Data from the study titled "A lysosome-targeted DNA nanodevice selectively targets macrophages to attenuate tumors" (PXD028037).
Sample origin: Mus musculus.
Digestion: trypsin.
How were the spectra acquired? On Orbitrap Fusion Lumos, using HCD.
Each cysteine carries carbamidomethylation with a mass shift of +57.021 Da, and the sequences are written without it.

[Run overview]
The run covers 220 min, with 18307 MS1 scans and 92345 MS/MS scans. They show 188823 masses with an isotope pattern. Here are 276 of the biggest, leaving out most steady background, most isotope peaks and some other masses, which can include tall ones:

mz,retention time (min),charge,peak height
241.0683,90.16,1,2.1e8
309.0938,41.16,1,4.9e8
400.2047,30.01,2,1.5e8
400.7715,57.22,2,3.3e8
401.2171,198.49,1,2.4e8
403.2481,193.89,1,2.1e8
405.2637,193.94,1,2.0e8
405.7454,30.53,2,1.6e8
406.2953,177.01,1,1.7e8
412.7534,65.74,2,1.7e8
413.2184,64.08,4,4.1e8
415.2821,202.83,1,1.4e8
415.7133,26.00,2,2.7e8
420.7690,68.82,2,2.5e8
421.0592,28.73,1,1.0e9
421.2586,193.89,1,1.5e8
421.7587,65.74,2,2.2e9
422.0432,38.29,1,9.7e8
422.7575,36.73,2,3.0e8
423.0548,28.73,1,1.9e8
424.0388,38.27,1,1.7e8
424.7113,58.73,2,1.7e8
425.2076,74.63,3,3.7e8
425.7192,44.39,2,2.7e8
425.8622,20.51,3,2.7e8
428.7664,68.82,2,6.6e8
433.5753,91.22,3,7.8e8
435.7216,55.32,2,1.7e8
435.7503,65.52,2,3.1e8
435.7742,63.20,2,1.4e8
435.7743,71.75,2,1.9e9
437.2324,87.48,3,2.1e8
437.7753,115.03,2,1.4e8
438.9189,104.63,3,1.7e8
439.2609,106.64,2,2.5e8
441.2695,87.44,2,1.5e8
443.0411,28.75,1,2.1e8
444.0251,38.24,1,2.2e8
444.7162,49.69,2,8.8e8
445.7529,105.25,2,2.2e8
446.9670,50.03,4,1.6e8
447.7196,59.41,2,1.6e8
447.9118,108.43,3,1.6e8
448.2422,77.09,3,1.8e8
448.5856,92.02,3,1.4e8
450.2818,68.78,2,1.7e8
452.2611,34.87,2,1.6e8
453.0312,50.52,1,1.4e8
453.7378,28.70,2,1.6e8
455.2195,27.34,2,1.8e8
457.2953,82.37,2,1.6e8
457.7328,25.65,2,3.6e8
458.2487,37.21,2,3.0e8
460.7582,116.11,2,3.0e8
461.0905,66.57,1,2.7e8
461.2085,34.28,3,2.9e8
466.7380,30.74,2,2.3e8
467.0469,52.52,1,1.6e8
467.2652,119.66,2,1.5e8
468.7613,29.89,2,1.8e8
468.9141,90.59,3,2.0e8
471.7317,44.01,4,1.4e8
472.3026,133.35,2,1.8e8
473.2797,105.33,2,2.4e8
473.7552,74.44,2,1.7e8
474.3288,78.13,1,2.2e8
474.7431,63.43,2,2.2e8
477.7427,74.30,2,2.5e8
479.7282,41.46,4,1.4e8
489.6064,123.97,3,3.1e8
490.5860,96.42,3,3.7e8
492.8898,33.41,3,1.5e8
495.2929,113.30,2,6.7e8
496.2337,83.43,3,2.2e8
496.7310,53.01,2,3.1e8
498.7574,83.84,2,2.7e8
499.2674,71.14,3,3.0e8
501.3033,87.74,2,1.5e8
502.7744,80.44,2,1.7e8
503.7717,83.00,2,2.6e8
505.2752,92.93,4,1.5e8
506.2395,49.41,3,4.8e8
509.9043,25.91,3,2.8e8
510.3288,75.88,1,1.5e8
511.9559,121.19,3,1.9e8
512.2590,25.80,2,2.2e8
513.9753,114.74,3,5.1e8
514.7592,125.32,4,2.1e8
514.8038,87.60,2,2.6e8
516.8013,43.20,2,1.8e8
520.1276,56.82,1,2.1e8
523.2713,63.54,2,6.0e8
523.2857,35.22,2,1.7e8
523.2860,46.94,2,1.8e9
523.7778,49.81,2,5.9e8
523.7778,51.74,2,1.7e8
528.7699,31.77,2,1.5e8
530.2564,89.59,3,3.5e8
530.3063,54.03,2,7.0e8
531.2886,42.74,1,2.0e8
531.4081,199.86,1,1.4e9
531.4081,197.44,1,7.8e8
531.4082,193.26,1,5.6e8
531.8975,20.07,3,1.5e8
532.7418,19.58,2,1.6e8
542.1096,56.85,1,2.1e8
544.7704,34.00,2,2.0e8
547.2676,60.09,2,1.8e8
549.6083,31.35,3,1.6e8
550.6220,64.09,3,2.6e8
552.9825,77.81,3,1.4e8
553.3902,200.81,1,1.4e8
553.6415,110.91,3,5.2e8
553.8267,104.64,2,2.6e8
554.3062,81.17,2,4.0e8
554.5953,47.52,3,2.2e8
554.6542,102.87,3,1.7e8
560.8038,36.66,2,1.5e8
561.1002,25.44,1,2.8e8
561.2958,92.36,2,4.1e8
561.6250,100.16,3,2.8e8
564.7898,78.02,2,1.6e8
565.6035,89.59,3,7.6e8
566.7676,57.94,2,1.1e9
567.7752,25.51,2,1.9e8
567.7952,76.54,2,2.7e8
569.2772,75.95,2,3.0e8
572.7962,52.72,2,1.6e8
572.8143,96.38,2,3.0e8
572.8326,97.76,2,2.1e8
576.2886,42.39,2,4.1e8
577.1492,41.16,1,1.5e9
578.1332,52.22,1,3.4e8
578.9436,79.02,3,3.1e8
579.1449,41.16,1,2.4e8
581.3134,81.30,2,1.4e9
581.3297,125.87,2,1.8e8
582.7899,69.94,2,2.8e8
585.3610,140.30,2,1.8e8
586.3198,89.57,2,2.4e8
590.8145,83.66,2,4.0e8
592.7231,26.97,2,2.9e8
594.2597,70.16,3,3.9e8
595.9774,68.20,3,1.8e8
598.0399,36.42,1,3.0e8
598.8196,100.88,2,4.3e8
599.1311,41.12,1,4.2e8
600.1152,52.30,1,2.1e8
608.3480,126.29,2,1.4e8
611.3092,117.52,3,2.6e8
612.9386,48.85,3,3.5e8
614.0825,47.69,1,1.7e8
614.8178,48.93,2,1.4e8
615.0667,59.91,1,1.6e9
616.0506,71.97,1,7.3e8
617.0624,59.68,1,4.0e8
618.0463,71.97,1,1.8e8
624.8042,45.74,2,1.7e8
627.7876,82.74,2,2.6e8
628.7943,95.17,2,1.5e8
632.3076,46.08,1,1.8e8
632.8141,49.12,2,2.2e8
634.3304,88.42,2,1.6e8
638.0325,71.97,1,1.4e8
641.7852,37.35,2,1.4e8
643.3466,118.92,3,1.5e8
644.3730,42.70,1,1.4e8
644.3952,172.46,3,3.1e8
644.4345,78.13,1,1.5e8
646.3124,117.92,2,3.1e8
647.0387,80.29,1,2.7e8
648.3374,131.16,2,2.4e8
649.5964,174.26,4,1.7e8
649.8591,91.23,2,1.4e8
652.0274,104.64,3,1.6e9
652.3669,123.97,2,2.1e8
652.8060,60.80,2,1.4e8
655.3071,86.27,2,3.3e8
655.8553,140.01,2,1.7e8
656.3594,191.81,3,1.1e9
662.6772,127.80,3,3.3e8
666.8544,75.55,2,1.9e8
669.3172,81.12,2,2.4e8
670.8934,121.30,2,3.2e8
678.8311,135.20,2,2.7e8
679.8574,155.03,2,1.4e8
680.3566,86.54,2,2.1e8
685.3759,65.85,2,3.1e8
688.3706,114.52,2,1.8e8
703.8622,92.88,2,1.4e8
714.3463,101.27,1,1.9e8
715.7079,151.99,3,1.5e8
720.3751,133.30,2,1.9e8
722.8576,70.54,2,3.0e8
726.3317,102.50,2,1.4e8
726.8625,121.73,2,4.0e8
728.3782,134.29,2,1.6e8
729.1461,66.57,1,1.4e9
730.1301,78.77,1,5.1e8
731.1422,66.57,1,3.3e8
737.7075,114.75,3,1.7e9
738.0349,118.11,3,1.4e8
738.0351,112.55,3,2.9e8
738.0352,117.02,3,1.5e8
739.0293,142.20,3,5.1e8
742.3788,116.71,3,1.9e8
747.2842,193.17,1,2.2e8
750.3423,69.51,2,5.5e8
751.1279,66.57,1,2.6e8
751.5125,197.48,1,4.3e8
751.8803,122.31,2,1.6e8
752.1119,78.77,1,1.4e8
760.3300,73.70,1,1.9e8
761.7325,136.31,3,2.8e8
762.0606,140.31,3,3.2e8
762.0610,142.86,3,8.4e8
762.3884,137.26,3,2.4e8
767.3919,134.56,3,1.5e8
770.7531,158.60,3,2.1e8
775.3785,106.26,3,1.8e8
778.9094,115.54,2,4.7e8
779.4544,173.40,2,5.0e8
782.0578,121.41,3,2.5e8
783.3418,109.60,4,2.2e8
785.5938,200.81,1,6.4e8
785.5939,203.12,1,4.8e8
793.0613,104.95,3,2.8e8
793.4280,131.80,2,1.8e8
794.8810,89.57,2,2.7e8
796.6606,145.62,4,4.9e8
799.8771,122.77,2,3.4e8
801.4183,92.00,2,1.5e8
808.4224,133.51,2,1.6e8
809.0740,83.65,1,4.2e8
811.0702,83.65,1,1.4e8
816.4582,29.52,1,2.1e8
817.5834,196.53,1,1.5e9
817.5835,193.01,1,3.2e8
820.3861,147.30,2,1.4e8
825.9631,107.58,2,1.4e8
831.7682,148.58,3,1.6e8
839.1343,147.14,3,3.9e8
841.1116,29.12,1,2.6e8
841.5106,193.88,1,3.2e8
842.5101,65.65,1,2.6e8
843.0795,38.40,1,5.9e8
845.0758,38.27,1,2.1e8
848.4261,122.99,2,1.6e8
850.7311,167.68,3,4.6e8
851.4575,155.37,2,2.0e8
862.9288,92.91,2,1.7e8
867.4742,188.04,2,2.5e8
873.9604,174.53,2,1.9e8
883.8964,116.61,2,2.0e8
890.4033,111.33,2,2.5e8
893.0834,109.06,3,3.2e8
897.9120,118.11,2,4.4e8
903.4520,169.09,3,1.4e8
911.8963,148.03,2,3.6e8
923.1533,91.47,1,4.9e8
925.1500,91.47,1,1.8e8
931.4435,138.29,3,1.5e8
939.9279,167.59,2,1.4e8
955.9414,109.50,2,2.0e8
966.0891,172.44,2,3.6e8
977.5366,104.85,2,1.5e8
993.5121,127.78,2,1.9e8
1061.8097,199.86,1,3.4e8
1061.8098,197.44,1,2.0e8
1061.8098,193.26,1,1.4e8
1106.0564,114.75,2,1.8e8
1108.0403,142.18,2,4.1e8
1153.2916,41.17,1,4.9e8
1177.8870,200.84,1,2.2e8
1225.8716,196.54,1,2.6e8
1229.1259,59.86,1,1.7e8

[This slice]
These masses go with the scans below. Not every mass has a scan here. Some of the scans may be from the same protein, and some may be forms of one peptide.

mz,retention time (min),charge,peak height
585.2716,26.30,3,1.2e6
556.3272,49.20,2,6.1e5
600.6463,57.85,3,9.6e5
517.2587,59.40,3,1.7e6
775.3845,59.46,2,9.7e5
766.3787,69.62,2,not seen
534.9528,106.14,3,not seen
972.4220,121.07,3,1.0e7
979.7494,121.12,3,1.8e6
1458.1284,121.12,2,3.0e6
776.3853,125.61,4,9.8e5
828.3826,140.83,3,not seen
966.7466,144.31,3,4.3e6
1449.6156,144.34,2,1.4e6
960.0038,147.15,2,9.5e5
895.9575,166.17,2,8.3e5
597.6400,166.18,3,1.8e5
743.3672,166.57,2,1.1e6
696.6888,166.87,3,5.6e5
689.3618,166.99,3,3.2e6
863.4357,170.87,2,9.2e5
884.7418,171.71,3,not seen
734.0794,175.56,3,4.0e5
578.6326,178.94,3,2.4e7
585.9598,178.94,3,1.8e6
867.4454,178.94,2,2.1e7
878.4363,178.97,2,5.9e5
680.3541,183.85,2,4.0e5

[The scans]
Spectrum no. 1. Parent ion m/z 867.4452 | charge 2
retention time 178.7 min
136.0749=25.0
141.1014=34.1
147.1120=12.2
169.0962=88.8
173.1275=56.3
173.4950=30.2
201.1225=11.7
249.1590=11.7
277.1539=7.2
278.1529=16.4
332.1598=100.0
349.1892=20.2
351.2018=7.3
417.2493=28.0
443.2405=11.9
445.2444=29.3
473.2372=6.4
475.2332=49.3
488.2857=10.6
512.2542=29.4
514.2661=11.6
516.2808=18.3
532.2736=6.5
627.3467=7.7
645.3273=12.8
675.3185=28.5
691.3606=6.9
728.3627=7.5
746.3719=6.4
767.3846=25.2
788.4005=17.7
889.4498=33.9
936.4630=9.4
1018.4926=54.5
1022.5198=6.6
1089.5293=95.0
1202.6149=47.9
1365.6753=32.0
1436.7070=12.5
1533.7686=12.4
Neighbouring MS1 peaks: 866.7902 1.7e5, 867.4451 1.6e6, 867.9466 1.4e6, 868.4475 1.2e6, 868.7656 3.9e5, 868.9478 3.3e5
Possible identities:
1) SIPAYLAETLYYAMK | 0.99
Ion assignments: 332.1598 -> y3-17, 1089.5293 -> y9, 169.0962 -> int PA, 173.1275 -> a2, 1018.4926 -> y8, 1202.6149 -> y10, 141.1014 -> int PA-28, 889.4498 -> y7, 1365.6753 -> y11, 512.2542 -> y4, 445.2444 -> int IPAY, 675.3185 -> y5, 767.3846 -> y13^2, 136.0749 -> immonium Y, 349.1892 -> y3, 516.2808 -> int PAYLA, 788.4005 -> y6, 278.1529 -> y2, 645.3273 -> int PAYLAE, 1436.7070 -> y12, 1533.7686 -> y13, 147.1120 -> y1, 201.1225 -> b2, 249.1590 -> int YL-28, 514.2661 -> b5-18, 627.3467 -> b6-18, 351.2018 -> b4-18, 277.1539 -> int YL, 532.2736 -> b5

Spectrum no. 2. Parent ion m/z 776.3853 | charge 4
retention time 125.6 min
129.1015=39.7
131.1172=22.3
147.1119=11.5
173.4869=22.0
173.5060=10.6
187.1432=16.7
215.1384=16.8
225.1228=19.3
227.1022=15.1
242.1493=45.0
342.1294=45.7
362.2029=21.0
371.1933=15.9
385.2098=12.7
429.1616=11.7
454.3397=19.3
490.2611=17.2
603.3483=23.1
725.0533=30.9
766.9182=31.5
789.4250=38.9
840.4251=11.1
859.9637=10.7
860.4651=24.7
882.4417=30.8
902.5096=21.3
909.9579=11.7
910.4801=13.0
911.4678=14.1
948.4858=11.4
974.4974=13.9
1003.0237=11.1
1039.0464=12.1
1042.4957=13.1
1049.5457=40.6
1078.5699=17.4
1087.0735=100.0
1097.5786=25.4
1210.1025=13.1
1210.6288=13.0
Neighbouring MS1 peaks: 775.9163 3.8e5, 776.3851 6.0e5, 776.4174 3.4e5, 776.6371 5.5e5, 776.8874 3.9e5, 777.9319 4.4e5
Possible identities:
1) LQESPEDMPAGQTPHTIVLFAHNDLVDK | 0.90
Ion assignments: 1087.0735 -> y20^2, 342.1294 -> int PED, 242.1493 -> b2, 129.1015 -> y1-18, 725.0533 -> y20^3, 882.4417 -> y24^3, 225.1228 -> b2-17, 1078.5699 -> y20-17^2, 371.1933 -> b3, 911.4678 -> y8, 1210.1025 -> y22^2, 910.4801 -> y16^2, 429.1616 -> int SPED, 147.1119 -> y1, 1003.0237 -> y18^2, 840.4251 -> y7, 859.9637 -> y15^2

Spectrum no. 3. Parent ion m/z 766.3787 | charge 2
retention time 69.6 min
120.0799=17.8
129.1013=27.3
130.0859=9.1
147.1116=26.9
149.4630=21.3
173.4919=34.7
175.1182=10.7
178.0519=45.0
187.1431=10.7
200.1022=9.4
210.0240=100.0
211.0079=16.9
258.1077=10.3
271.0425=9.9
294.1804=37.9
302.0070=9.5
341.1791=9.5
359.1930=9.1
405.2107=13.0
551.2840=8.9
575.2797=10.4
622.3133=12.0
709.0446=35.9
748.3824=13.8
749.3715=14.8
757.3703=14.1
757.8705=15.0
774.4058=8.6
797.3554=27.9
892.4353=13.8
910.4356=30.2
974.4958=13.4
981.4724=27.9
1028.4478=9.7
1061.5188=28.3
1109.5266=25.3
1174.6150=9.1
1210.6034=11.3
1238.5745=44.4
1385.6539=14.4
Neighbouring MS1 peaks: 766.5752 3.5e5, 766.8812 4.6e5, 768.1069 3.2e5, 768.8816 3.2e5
Possible identities:
1) SN(-nh3)AQRQEIAQEFK | 0.35
2) SNAQ(-nh3)RQEIAQEFK | 0.20
3) SNAQRQ(-nh3)EIAQEFK | 0.15
4) anything else | 0.30
Same sequence; the site is what is uncertain.
Ion assignments for the first candidate: 1238.5745 -> b11, 294.1804 -> y2, 910.4356 -> b8, 797.3554 -> b7, 981.4724 -> b9, 129.1013 -> y1-18, 147.1116 -> y1, 1109.5266 -> b10, 120.0799 -> immonium F, 757.8705 -> parent-17^2, 1385.6539 -> b12, 757.3703 -> parent-18^2, 892.4353 -> b8-18, 974.4958 -> y8-18, 405.2107 -> y3-18, 622.3133 -> y5, 258.1077 -> int QE, 200.1022 -> int AQ, 130.0859 -> y1-17, 359.1930 -> y6-18^2, 551.2840 -> y4

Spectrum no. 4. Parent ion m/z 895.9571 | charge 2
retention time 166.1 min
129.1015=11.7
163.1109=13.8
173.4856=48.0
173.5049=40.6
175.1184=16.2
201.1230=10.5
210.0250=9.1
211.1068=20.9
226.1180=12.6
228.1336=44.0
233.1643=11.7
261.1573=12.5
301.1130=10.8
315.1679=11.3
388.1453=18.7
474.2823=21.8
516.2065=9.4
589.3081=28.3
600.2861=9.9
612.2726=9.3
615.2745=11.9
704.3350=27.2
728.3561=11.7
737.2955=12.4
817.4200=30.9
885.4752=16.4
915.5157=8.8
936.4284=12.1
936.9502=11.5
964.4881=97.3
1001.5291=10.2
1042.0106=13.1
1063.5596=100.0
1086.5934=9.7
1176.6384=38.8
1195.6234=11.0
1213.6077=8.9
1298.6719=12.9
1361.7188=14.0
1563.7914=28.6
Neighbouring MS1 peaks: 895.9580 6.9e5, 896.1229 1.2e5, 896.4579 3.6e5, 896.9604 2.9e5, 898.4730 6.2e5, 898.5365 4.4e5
Possible identities:
1) VQSDGQIVFIDDWIR | 0.99
Ion assignments: 1063.5596 -> y8, 964.4881 -> y7, 228.1336 -> b2, 1176.6384 -> y9, 817.4200 -> y6, 1563.7914 -> y13, 589.3081 -> y4, 704.3350 -> y5, 474.2823 -> y3, 211.1068 -> b2-17, 388.1453 -> int QSDG, 175.1184 -> y1, 1361.7188 -> y11, 261.1573 -> int FI, 615.2745 -> b6, 233.1643 -> int FI-28, 728.3561 -> b7, 315.1679 -> b3, 301.1130 -> int DGQ

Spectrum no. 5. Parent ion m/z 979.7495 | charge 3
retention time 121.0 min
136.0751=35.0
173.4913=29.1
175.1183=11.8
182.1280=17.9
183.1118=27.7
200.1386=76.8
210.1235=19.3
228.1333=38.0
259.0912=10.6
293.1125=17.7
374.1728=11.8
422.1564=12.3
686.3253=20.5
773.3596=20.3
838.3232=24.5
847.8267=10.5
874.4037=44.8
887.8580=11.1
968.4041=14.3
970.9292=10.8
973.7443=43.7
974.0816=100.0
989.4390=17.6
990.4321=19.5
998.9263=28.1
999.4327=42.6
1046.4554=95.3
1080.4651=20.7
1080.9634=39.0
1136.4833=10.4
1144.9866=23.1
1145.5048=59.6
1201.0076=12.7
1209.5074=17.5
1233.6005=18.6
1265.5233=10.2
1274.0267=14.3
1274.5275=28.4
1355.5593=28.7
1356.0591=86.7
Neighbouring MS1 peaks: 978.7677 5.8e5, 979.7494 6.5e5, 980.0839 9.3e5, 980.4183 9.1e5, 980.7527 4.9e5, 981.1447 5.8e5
Possible identities:
1) QVYEEEYGSNLEDDVVGDTSGYYQR with a sodium ion in place of a proton (+21.982 Da); the site is not settled | 0.90
Ion assignments: 974.0816 -> parent-17^3, 1046.4554 -> y9, 1356.0591 -> y23^2 M+1, 200.1386 -> a2, 1145.5048 -> y10, 874.4037 -> y7, 973.7443 -> parent-18^3, 999.4327 -> y18^2 M+1, 1080.9634 -> y19^2 M+1, 228.1333 -> b2, 136.0751 -> immonium Y, 1355.5593 -> y23^2, 1274.5275 -> y22^2 M+1, 998.9263 -> y18^2, 1144.9866 -> y20^2, 1080.4651 -> y19^2, 686.3253 -> y5, 773.3596 -> y6, 990.4321 -> y18-17^2, 210.1235 -> b2-18, 293.1125 -> int YE, 989.4390 -> y8, 1209.5074 -> y21^2, 1274.0267 -> y22^2, 1201.0076 -> y21-17^2, 422.1564 -> int YEE, 374.1728 -> b3-17, 175.1183 -> y1, 259.0912 -> int EE, 1136.4833 -> y20-17^2, 1265.5233 -> y22-17^2

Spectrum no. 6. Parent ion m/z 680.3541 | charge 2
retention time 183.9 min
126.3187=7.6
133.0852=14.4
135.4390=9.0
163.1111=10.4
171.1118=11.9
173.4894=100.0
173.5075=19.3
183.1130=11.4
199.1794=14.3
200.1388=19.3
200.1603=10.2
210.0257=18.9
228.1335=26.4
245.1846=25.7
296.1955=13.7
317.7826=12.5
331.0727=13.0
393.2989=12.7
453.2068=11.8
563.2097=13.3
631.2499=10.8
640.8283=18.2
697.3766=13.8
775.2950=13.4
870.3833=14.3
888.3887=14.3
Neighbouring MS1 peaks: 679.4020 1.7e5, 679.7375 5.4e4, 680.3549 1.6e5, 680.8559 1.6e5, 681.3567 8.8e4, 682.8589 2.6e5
Possible identities:
1) GLGTDEDSILNLL | 0.90
Ion assignments: 228.1335 -> b3, 245.1846 -> y2, 200.1388 -> a3, 888.3887 -> b9, 870.3833 -> b9-18, 171.1118 -> b2

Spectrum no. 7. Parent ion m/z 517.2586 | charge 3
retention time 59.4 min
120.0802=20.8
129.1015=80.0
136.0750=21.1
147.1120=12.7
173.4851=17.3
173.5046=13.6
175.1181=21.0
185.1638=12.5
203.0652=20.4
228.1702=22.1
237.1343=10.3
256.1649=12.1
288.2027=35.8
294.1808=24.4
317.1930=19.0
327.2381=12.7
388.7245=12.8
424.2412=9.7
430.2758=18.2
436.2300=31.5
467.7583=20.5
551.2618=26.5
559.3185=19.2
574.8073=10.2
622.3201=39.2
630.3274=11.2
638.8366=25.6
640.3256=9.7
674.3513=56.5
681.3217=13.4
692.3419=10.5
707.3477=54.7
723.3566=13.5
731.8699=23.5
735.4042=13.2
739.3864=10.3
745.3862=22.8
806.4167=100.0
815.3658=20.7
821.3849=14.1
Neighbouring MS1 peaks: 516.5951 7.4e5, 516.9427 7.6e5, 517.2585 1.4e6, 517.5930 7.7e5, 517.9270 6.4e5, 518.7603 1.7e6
Possible identities:
1) SN(deam)AQRQEIAQEFK | 0.99
Ion assignments: 129.1015 -> y1-18, 674.3513 -> y11^2, 622.3201 -> y5, 638.8366 -> y10^2, 294.1808 -> y2, 731.8699 -> y12^2, 120.0802 -> immonium F, 815.3658 -> b7, 203.0652 -> b2, 723.3566 -> y12-17^2, 735.4042 -> y6, 147.1120 -> y1, 630.3274 -> y10-17^2, 574.8073 -> y9^2

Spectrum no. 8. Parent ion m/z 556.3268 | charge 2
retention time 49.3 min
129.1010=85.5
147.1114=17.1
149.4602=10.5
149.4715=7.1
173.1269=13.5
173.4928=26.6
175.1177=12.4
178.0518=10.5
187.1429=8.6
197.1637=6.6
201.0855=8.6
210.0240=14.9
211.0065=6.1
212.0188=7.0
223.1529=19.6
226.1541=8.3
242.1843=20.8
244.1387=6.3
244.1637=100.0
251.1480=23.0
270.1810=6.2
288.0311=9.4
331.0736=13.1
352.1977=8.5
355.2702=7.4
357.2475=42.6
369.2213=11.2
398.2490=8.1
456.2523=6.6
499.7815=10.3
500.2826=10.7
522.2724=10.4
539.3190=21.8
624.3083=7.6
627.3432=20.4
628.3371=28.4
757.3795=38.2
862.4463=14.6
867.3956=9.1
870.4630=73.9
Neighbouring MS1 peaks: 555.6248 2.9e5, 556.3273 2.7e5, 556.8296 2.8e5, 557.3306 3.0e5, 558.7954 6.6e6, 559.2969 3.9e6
Possible identities:
1) LKLEATSPPR | 0.99
Ion assignments: 870.4630 -> y8, 757.3795 -> y7, 628.3371 -> y6, 242.1843 -> b2, 175.1177 -> y1, 369.2213 -> y3, 500.2826 -> y9^2 M+1, 499.7815 -> y9^2, 352.1977 -> y3-17, 355.2702 -> b3, 456.2523 -> y4

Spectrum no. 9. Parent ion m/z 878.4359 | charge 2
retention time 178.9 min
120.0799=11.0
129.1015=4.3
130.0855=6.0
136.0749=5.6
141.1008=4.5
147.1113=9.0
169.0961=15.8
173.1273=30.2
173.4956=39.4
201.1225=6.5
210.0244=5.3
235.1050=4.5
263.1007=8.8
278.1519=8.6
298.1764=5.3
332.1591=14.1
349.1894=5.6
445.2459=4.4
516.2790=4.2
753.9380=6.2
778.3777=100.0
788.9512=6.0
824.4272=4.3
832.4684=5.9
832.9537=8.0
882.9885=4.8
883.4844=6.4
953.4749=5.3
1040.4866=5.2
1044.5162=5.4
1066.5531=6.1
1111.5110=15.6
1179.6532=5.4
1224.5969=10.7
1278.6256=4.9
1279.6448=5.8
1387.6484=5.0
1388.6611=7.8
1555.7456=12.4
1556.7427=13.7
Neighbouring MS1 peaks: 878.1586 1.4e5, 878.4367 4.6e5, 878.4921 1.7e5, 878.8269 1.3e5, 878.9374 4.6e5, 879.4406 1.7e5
Relative to scan 1, the neutral mass is about 21.98 Da heavier. Shared peaks include that scan's b2, y1, y2 and y3. Shifted by that mass: that scan's y8 to 1040.4866, y9 to 1111.5110, y10 to 1224.5969, y11 to 1387.6484, y13 to 1555.7456.
Possible identities:
1) SIPAYLAETLYYAMK with a sodium ion in place of a proton (+21.982 Da) (unlocalised) | 0.90
Ion assignments: 778.3777 -> y13^2, 173.1273 -> a2, 169.0961 -> int PA, 1111.5110 -> y9, 332.1591 -> y3-17, 1556.7427 -> y13 M+1, 1555.7456 -> y13, 1224.5969 -> y10, 147.1113 -> y1, 278.1519 -> y2, 1388.6611 -> y11 M+1, 201.1225 -> b2, 130.0855 -> y1-17, 136.0749 -> immonium Y, 349.1894 -> y3, 298.1764 -> b3, 1040.4866 -> y8, 1387.6484 -> y11, 141.1008 -> int PA-28, 235.1050 -> int AY, 445.2459 -> int IPAY, 129.1015 -> y1-18, 516.2790 -> int PAYLA

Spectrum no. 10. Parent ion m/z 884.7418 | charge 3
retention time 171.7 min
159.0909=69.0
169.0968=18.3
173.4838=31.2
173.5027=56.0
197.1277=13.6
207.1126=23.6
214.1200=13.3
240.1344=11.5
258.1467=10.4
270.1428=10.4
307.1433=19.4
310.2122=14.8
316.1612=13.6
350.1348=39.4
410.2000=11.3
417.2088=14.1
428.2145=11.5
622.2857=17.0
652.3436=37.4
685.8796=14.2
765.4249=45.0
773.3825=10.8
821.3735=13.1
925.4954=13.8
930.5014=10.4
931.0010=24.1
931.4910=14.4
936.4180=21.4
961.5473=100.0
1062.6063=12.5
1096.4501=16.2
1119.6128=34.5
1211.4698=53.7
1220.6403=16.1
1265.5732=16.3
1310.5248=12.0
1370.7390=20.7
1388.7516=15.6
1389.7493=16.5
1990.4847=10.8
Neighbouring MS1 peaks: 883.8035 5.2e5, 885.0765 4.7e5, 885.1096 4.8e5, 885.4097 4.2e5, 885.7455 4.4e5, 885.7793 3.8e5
Possible identities:
1) LSGMLDGLVNVGWVDCDAQDSLCK | 0.90
Ion assignments: 159.0909 -> immonium W, 1211.4698 -> y10, 936.4180 -> y8, 307.1433 -> y2, 622.2857 -> y5, 1096.4501 -> y9, 821.3735 -> y7, 1310.5248 -> y11, 240.1344 -> b3-18, 258.1467 -> b3

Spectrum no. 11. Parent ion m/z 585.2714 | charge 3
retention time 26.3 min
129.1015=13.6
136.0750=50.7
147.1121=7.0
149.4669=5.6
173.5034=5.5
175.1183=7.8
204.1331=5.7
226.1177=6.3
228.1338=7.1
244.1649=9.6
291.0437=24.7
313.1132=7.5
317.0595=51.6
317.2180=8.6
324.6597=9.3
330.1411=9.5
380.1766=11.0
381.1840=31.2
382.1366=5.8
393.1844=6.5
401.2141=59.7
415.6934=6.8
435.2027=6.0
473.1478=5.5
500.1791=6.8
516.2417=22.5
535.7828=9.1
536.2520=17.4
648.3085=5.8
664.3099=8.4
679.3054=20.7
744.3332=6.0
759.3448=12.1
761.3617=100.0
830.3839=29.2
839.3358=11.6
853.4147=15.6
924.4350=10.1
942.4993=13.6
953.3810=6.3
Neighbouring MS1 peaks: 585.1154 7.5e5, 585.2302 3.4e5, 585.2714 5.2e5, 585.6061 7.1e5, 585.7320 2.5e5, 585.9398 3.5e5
Possible identities:
1) AGKVDCQAYPQTCQK | 0.99
Ion assignments: 761.3617 -> y6, 136.0750 -> immonium Y, 381.1840 -> y6^2, 830.3839 -> b8, 536.2520 -> y4, 129.1015 -> y1-18, 759.3448 -> b7, 380.1766 -> b7^2, 924.4350 -> y7, 664.3099 -> y5, 147.1121 -> y1, 415.6934 -> b8^2, 226.1177 -> int PQ, 435.2027 -> y3, 744.3332 -> y6-17
Probably co-isolated: ESNCYDPER (2+, m/z 585.23): 175.1183 -> y1, 401.2141 -> y3, 516.2417 -> y4, 679.3054 -> y5, 839.3358 -> y6, 953.3810 -> y7

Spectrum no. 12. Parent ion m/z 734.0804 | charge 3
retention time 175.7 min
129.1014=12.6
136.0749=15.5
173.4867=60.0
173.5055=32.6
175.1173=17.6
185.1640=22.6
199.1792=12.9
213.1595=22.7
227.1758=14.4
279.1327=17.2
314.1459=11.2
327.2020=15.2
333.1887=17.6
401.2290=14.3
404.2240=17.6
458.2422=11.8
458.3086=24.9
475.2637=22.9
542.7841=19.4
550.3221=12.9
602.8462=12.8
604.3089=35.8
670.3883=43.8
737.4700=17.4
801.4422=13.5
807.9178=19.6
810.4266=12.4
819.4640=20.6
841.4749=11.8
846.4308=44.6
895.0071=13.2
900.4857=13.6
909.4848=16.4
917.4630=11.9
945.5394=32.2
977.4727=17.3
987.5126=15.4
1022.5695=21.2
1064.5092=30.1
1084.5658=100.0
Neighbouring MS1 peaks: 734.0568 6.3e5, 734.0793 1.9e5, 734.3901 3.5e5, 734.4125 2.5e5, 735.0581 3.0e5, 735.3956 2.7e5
Possible identities:
1) LQTYVTLLALPSTEPDGLLR | 0.90
Ion assignments: 1084.5658 -> y10, 670.3883 -> y6, 458.3086 -> y4, 819.4640 -> b7, 542.7841 -> y10^2, 175.1173 -> y1, 136.0749 -> immonium Y, 987.5126 -> y9, 900.4857 -> y8, 801.4422 -> b7-18

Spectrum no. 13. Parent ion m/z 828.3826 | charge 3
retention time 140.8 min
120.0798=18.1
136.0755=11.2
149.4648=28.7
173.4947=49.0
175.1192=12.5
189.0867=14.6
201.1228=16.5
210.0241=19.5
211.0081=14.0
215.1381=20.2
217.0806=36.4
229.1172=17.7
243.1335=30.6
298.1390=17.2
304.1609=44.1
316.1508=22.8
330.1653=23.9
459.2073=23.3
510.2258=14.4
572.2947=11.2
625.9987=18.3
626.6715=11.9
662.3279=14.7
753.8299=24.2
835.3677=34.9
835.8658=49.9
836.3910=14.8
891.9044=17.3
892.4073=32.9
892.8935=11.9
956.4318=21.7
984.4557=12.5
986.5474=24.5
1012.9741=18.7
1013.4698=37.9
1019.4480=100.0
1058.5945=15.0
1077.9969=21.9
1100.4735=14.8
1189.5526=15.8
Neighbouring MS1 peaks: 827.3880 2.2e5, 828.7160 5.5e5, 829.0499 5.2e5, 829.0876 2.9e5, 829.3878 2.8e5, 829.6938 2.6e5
Possible identities:
1) TDIELEIYGMEGIPEKDMDER | 0.99
Ion assignments: 1019.4480 -> y8, 835.8658 -> y14^2 M+1, 304.1609 -> y2, 1013.4698 -> y17^2 M+1, 217.0806 -> b2, 835.3677 -> y14^2, 892.4073 -> y15^2 M+1, 243.1335 -> int IE, 753.8299 -> y13^2, 330.1653 -> b3, 459.2073 -> b4, 956.4318 -> y16^2, 215.1381 -> int IE-28, 1012.9741 -> y17^2, 229.1172 -> int DI, 891.9044 -> y15^2, 201.1228 -> int DI-28, 1189.5526 -> y10, 189.0867 -> a2, 510.2258 -> y8^2, 175.1192 -> y1, 136.0755 -> immonium Y, 572.2947 -> b5

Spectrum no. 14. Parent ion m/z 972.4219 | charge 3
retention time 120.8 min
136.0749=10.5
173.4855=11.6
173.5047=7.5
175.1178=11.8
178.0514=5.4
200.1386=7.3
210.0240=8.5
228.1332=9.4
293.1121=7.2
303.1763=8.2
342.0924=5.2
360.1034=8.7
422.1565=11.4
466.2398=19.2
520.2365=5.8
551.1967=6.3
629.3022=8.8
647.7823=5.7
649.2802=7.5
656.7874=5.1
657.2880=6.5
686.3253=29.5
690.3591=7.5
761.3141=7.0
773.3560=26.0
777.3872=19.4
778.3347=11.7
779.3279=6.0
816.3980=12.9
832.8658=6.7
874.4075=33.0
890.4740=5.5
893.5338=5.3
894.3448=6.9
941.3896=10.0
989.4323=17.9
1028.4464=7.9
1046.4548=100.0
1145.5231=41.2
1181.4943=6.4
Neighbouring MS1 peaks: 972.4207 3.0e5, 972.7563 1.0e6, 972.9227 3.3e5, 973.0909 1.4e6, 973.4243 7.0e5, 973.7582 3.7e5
Against scan 5, this peptide measures about 21.98 Da lighter. The peaks in common include that scan's b2, y1, y5, y6, y7, y8, y9 and y10.
Possible identities:
1) QVYEEEYGSNLEDDVVGDTSGYYQR | 0.99
Ion assignments: 1046.4548 -> y9, 1145.5231 -> y10, 874.4075 -> y7, 686.3253 -> y5, 773.3560 -> y6, 466.2398 -> y3, 989.4323 -> y8, 175.1178 -> y1, 778.3347 -> b6, 422.1565 -> int YEE, 136.0749 -> immonium Y, 941.3896 -> b7, 228.1332 -> b2, 629.3022 -> y4, 360.1034 -> int EDD, 303.1763 -> y2, 1028.4464 -> y9-18, 649.2802 -> b5, 200.1386 -> a2, 293.1121 -> int YE, 551.1967 -> int YEEE, 520.2365 -> b4, 342.0924 -> int EDD-18

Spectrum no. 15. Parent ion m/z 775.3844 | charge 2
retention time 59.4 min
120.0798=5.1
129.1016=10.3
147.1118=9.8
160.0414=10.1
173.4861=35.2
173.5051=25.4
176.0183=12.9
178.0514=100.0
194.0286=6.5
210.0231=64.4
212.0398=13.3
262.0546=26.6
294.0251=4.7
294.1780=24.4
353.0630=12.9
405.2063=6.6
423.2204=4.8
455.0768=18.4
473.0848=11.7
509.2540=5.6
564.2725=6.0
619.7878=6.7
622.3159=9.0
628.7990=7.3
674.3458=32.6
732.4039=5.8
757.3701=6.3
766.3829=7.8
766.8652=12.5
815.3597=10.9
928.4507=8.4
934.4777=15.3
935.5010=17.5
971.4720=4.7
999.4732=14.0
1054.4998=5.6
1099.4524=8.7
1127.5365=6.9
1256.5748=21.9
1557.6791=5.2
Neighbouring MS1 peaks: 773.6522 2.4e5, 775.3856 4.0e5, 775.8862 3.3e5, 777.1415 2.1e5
The same neutral mass as scan 7, at another charge and at about the same time. Recurring here: that scan's b7, y1, y2, y5 and y11^2.
Possible identities:
1) SN(deam)AQRQEIAQEFK | 0.98
Ion assignments: 674.3458 -> y11^2, 294.1780 -> y2, 1256.5748 -> b11, 999.4732 -> b9, 766.8652 -> parent-17^2, 815.3597 -> b7, 129.1016 -> y1-18, 147.1118 -> y1, 622.3159 -> y5, 928.4507 -> b8, 766.3829 -> parent-18^2, 628.7990 -> b11^2, 1127.5365 -> b10, 619.7878 -> b11-18^2, 405.2063 -> y3-18, 564.2725 -> b10^2, 120.0798 -> immonium F, 423.2204 -> y3

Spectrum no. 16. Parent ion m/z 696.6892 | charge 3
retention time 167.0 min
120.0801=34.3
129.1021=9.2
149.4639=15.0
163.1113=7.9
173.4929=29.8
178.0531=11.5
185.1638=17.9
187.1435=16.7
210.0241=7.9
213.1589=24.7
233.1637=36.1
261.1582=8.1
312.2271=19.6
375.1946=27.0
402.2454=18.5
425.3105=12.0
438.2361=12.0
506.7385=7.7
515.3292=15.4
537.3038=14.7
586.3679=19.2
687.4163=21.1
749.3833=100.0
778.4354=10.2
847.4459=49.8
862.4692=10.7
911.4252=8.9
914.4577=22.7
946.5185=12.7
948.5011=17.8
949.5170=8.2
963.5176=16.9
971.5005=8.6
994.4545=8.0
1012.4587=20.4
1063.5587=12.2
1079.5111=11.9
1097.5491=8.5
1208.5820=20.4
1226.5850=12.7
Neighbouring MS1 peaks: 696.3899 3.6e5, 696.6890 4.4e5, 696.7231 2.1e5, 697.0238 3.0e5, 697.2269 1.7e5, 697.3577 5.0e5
Possible identities:
1) FLEQELETITIPDVYGAK plus a sodium ion in place of a proton (+21.982 Da), site not determined | 0.40
2) anything else | 0.60
Ion assignments: 749.3833 -> y7, 233.1637 -> a2, 120.0801 -> immonium F, 375.1946 -> y7^2, 914.4577 -> y16^2, 1012.4587 -> b8, 1208.5820 -> b10-18, 963.5176 -> y9, 537.3038 -> y5, 1226.5850 -> b10, 438.2361 -> y4, 862.4692 -> y8, 129.1021 -> y1-18, 911.4252 -> b7, 261.1582 -> b2, 994.4545 -> b8-18

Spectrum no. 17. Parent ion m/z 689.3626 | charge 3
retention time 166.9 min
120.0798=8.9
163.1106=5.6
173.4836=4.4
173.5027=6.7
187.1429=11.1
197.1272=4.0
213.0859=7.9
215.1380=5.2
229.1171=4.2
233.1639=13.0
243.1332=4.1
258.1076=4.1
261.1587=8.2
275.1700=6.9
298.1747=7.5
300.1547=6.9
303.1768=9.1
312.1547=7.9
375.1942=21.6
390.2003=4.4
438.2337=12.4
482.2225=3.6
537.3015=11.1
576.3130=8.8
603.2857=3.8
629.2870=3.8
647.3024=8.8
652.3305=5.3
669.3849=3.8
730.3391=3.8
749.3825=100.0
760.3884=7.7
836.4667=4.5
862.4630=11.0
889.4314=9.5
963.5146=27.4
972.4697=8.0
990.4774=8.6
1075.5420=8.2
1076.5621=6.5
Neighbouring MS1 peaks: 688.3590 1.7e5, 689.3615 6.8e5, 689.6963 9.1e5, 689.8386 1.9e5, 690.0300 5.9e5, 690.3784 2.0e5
Possible identities:
1) FLEQELETITIPDVYGAK | 0.99
Ion assignments: 749.3825 -> y7, 963.5146 -> y9, 375.1942 -> y7^2, 233.1639 -> a2, 438.2337 -> y4, 187.1429 -> int TI-28, 537.3015 -> y5, 862.4630 -> y8, 889.4314 -> b7, 120.0798 -> immonium F, 647.3024 -> b5, 990.4774 -> b8, 261.1587 -> b2, 972.4697 -> b8-18, 312.1547 -> int PDV, 213.0859 -> int PD, 760.3884 -> b6, 275.1700 -> y3, 652.3305 -> y6, 215.1380 -> int TI, 390.2003 -> b3, 243.1332 -> int LE, 258.1076 -> int EQ, 197.1272 -> int TI-18, 629.2870 -> b5-18

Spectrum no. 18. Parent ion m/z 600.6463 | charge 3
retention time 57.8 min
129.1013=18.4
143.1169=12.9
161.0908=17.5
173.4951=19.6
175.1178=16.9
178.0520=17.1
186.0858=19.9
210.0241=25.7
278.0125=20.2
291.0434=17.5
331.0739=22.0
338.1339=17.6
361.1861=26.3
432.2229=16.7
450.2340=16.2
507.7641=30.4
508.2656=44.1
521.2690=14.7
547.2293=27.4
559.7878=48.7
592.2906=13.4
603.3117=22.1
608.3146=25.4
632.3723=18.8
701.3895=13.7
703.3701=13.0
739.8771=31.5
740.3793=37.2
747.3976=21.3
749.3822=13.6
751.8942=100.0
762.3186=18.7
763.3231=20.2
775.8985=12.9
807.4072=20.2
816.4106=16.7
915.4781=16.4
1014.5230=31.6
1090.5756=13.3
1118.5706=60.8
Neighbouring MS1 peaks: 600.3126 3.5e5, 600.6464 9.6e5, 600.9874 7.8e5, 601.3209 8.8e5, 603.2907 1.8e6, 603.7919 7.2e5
Possible identities:
1) NRPADVAASHVPPPSAAAA isolated at M+1 | 0.30
2) anything else | 0.70
Ion assignments: 1118.5706 -> b11, 559.7878 -> b11^2, 740.3793 -> b15-17^2, 739.8771 -> b15-18^2, 608.3146 -> b12^2, 161.0908 -> y2, 450.2340 -> y10-18^2, 521.2690 -> int PPPSAA, 1090.5756 -> a11, 775.8985 -> b16-17^2

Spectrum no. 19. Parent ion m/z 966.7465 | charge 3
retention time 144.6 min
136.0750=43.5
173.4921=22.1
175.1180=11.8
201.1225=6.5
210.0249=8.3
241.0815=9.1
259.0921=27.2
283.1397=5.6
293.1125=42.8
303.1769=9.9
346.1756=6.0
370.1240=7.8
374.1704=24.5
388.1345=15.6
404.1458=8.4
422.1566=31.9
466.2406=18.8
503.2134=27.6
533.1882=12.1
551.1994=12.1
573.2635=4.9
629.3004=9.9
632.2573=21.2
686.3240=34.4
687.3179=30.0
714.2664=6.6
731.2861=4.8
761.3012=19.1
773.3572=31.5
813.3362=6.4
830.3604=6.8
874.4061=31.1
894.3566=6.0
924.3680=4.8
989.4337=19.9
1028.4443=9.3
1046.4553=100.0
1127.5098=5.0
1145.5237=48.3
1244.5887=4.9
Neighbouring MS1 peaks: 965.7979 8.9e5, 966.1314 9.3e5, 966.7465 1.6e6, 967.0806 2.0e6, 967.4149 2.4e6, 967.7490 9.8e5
Compared with scan 14, this peptide measures about 17.03 Da lighter. The peaks in common include that scan's y3, y4, y5, y6, y7, y8, y9 and y10. Shifted by that mass: scan 14's b4 to 503.2134, b5 to 632.2573, b6 to 761.3012, b7 to 924.3680.
Possible identities:
1) (pyro)-QVYEEEYGSNLEDDVVGDTSGYYQR | 0.99
Ion assignments: 1046.4553 -> y9, 1145.5237 -> y10, 136.0750 -> immonium Y, 293.1125 -> int YE, 686.3240 -> y5, 422.1566 -> int YEE, 773.3572 -> y6, 874.4061 -> y7, 503.2134 -> b4, 259.0921 -> int EE, 374.1704 -> b3, 632.2573 -> b5, 989.4337 -> y8, 761.3012 -> b6, 466.2406 -> y3, 388.1345 -> int EEE, 551.1994 -> int YEEE, 175.1180 -> y1, 303.1769 -> y2, 629.3004 -> y4, 1028.4443 -> y9-18, 241.0815 -> int EE-18, 404.1458 -> int YEE-18, 370.1240 -> int EEE-18, 346.1756 -> a3, 1127.5098 -> y10-18, 1244.5887 -> y11, 573.2635 -> y10^2, 924.3680 -> b7

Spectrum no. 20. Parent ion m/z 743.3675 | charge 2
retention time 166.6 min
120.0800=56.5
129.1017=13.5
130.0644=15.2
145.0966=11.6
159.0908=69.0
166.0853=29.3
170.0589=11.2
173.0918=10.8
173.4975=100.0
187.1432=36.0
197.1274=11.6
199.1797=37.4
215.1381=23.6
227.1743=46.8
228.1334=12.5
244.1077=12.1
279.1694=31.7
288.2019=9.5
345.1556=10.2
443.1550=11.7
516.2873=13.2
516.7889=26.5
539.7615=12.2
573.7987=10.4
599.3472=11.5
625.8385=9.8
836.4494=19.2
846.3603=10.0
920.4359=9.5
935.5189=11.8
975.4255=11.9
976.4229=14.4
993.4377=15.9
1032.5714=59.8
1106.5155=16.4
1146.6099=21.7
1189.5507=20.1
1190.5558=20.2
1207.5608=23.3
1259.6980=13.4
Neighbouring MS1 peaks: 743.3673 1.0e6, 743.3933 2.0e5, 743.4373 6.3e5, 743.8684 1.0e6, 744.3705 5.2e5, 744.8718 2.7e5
Possible identities:
1) WGTDEEKFITIF | 0.99
Ion assignments: 159.0908 -> immonium W, 120.0800 -> immonium F, 279.1694 -> y2, 166.0853 -> y1, 1207.5608 -> b10, 1190.5558 -> b10-18 M+1, 1189.5507 -> b10-18, 1106.5155 -> b9, 993.4377 -> b8, 976.4229 -> b8-18 M+1, 244.1077 -> b2, 975.4255 -> b8-18, 345.1556 -> b3, 846.3603 -> b7

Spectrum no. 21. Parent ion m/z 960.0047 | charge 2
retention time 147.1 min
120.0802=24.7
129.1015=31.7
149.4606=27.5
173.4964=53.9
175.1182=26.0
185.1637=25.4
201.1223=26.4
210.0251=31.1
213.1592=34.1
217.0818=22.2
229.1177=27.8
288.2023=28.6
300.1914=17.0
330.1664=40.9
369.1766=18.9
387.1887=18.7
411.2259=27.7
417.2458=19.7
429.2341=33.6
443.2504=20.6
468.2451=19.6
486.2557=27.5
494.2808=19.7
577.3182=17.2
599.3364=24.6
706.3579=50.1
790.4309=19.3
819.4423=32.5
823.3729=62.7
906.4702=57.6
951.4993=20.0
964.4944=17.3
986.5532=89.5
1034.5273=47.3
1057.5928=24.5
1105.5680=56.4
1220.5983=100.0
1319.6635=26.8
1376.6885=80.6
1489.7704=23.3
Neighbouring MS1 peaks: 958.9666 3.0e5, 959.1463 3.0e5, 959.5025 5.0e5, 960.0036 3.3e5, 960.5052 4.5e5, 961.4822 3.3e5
Possible identities:
1) VLSELGVDAQSLSAMEIR isolated at M+1 | 0.90
Ion assignments: 1220.5983 -> y11, 1376.6885 -> y13, 906.4702 -> y8, 1105.5680 -> y10, 706.3579 -> y6, 1034.5273 -> y9, 330.1664 -> int LSE, 213.1592 -> b2, 429.2341 -> b4, 819.4423 -> y7, 288.2023 -> y2, 411.2259 -> b4-18, 1319.6635 -> y12, 201.1223 -> int LS, 175.1182 -> y1, 185.1637 -> a2, 599.3364 -> b6, 1489.7704 -> y14, 217.0818 -> int SE, 443.2504 -> int LSEL, 417.2458 -> y3, 387.1887 -> int SELG, 300.1914 -> b3

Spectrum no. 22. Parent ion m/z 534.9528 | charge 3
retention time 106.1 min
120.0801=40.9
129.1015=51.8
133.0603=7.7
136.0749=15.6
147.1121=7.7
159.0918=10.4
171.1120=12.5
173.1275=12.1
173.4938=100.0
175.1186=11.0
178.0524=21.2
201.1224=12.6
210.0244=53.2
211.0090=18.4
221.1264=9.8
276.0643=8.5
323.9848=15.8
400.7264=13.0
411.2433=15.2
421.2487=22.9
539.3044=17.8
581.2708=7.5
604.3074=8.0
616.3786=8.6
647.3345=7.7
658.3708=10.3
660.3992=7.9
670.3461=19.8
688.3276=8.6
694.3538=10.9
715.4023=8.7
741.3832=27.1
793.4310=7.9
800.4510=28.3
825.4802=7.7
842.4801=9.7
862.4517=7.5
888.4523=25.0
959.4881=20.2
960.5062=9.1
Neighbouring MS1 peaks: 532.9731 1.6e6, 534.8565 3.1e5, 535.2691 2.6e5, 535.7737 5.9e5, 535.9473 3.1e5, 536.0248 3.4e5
Possible identities:
1) SKESLVAFAMQHVR | 0.98
Ion assignments: 120.0801 -> immonium F, 741.3832 -> y6, 888.4523 -> y7, 959.4881 -> y8, 670.3461 -> y5, 539.3044 -> y4, 411.2433 -> y3, 175.1186 -> y1, 694.3538 -> y12^2, 715.4023 -> b7

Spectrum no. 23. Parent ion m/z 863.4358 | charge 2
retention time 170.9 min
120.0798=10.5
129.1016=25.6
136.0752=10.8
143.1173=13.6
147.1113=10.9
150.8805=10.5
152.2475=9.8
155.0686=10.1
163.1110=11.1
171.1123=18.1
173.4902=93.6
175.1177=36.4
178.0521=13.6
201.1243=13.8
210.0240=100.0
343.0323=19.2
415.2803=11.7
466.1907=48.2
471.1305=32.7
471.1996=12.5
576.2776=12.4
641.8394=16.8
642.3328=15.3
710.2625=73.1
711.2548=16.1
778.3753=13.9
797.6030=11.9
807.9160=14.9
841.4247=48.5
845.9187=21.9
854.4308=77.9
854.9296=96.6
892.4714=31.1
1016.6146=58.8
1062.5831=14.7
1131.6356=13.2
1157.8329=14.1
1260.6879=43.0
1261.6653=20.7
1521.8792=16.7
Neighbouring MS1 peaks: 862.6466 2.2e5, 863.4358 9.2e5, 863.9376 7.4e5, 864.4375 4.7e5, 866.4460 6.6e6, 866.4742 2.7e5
Possible identities:
1) GLGTDEDSILNLLTSR + a sodium ion in place of a proton (+21.982 Da) (site open) | 0.40
2) anything else | 0.60
Ion assignments: 854.9296 -> parent-17^2, 854.4308 -> parent-18^2, 710.2625 -> b7, 1016.6146 -> y9, 466.1907 -> b5, 1260.6879 -> y11, 175.1177 -> y1, 171.1123 -> b2, 778.3753 -> y14^2, 201.1243 -> int SI, 143.1173 -> a2, 1131.6356 -> y10

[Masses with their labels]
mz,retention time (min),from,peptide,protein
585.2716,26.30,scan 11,AGKVDCQAYPQTCQK,Dnajc10
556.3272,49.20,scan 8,LKLEATSPPR,Pltp
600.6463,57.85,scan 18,NRPADVAASHVPPPSAAAA isolated at M+1 (only a guess),"Pltp, if the peptide is right"
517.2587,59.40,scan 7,SN(deam)AQRQEIAQEFK,Anxa5
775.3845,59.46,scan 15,SN(deam)AQRQEIAQEFK,Anxa5
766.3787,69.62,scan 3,SN(-nh3)AQRQEIAQEFK (only a guess),"Anxa5, if the peptide is right"
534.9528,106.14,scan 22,SKESLVAFAMQHVR,Dnajc10
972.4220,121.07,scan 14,QVYEEEYGSNLEDDVVGDTSGYYQR,Anxa5
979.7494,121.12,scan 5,"QVYEEEYGSNLEDDVVGDTSGYYQR and a sodium ion in place of a proton (+21.982 Da), position not fixed by the fragments",Anxa5
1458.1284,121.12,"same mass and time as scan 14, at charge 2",QVYEEEYGSNLEDDVVGDTSGYYQR,Anxa5
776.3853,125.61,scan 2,LQESPEDMPAGQTPHTIVLFAHNDLVDK,Mcm4
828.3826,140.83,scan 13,TDIELEIYGMEGIPEKDMDER,Znf207
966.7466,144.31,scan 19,(pyro)-QVYEEEYGSNLEDDVVGDTSGYYQR,Anxa5
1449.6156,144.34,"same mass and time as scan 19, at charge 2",(pyro)-QVYEEEYGSNLEDDVVGDTSGYYQR,Anxa5
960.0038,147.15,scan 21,VLSELGVDAQSLSAMEIR isolated at M+1,Iars2
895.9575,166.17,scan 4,VQSDGQIVFIDDWIR,Dhx9
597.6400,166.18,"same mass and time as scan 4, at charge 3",VQSDGQIVFIDDWIR,Dhx9
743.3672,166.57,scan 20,WGTDEEKFITIF,Anxa5
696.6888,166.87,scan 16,"FLEQELETITIPDVYGAK and a sodium ion in place of a proton (+21.982 Da), position not fixed by the fragments (only a guess)","Pltp, if the peptide is right"
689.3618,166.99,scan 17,FLEQELETITIPDVYGAK,Pltp
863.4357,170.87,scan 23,GLGTDEDSILNLLTSR with a sodium ion in place of a proton (+21.982 Da) (unlocalised) (only a guess),"Anxa5, if the peptide is right"
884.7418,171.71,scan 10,LSGMLDGLVNVGWVDCDAQDSLCK,Dnajc10
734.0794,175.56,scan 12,LQTYVTLLALPSTEPDGLLR,Ppp1r21
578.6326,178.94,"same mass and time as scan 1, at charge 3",SIPAYLAETLYYAMK,Anxa5
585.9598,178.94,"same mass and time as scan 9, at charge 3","SIPAYLAETLYYAMK and a sodium ion in place of a proton (+21.982 Da), position not fixed by the fragments",Anxa5
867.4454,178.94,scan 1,SIPAYLAETLYYAMK,Anxa5
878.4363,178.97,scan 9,"SIPAYLAETLYYAMK and a sodium ion in place of a proton (+21.982 Da), position not fixed by the fragments",Anxa5
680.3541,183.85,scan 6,GLGTDEDSILNLL,Anxa5

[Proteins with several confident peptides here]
- Scans 1, 5, 6, 7, 9, 14, 15, 19 and 20: 5 peptides of Annexin A5 (Anxa5, P48036). These scans cover residues 28-40, 44-56, 125-149, 185-196 and 244-258 of its 319 residues. Scans 3 and 23 may belong here too.
- Scans 8 and 17: 2 peptides of Phospholipid transfer protein (Pltp, P55065). These scans cover residues 41-58 and 325-334 of its 493 residues. Scans 16 and 18 may belong here too.
- Scans 10, 11 and 22: 3 peptides of DnaJ homolog subfamily C member 10 (Dnajc10, Q9DC23). These scans cover residues 221-234, 279-302 and 723-737 of its 793 residues.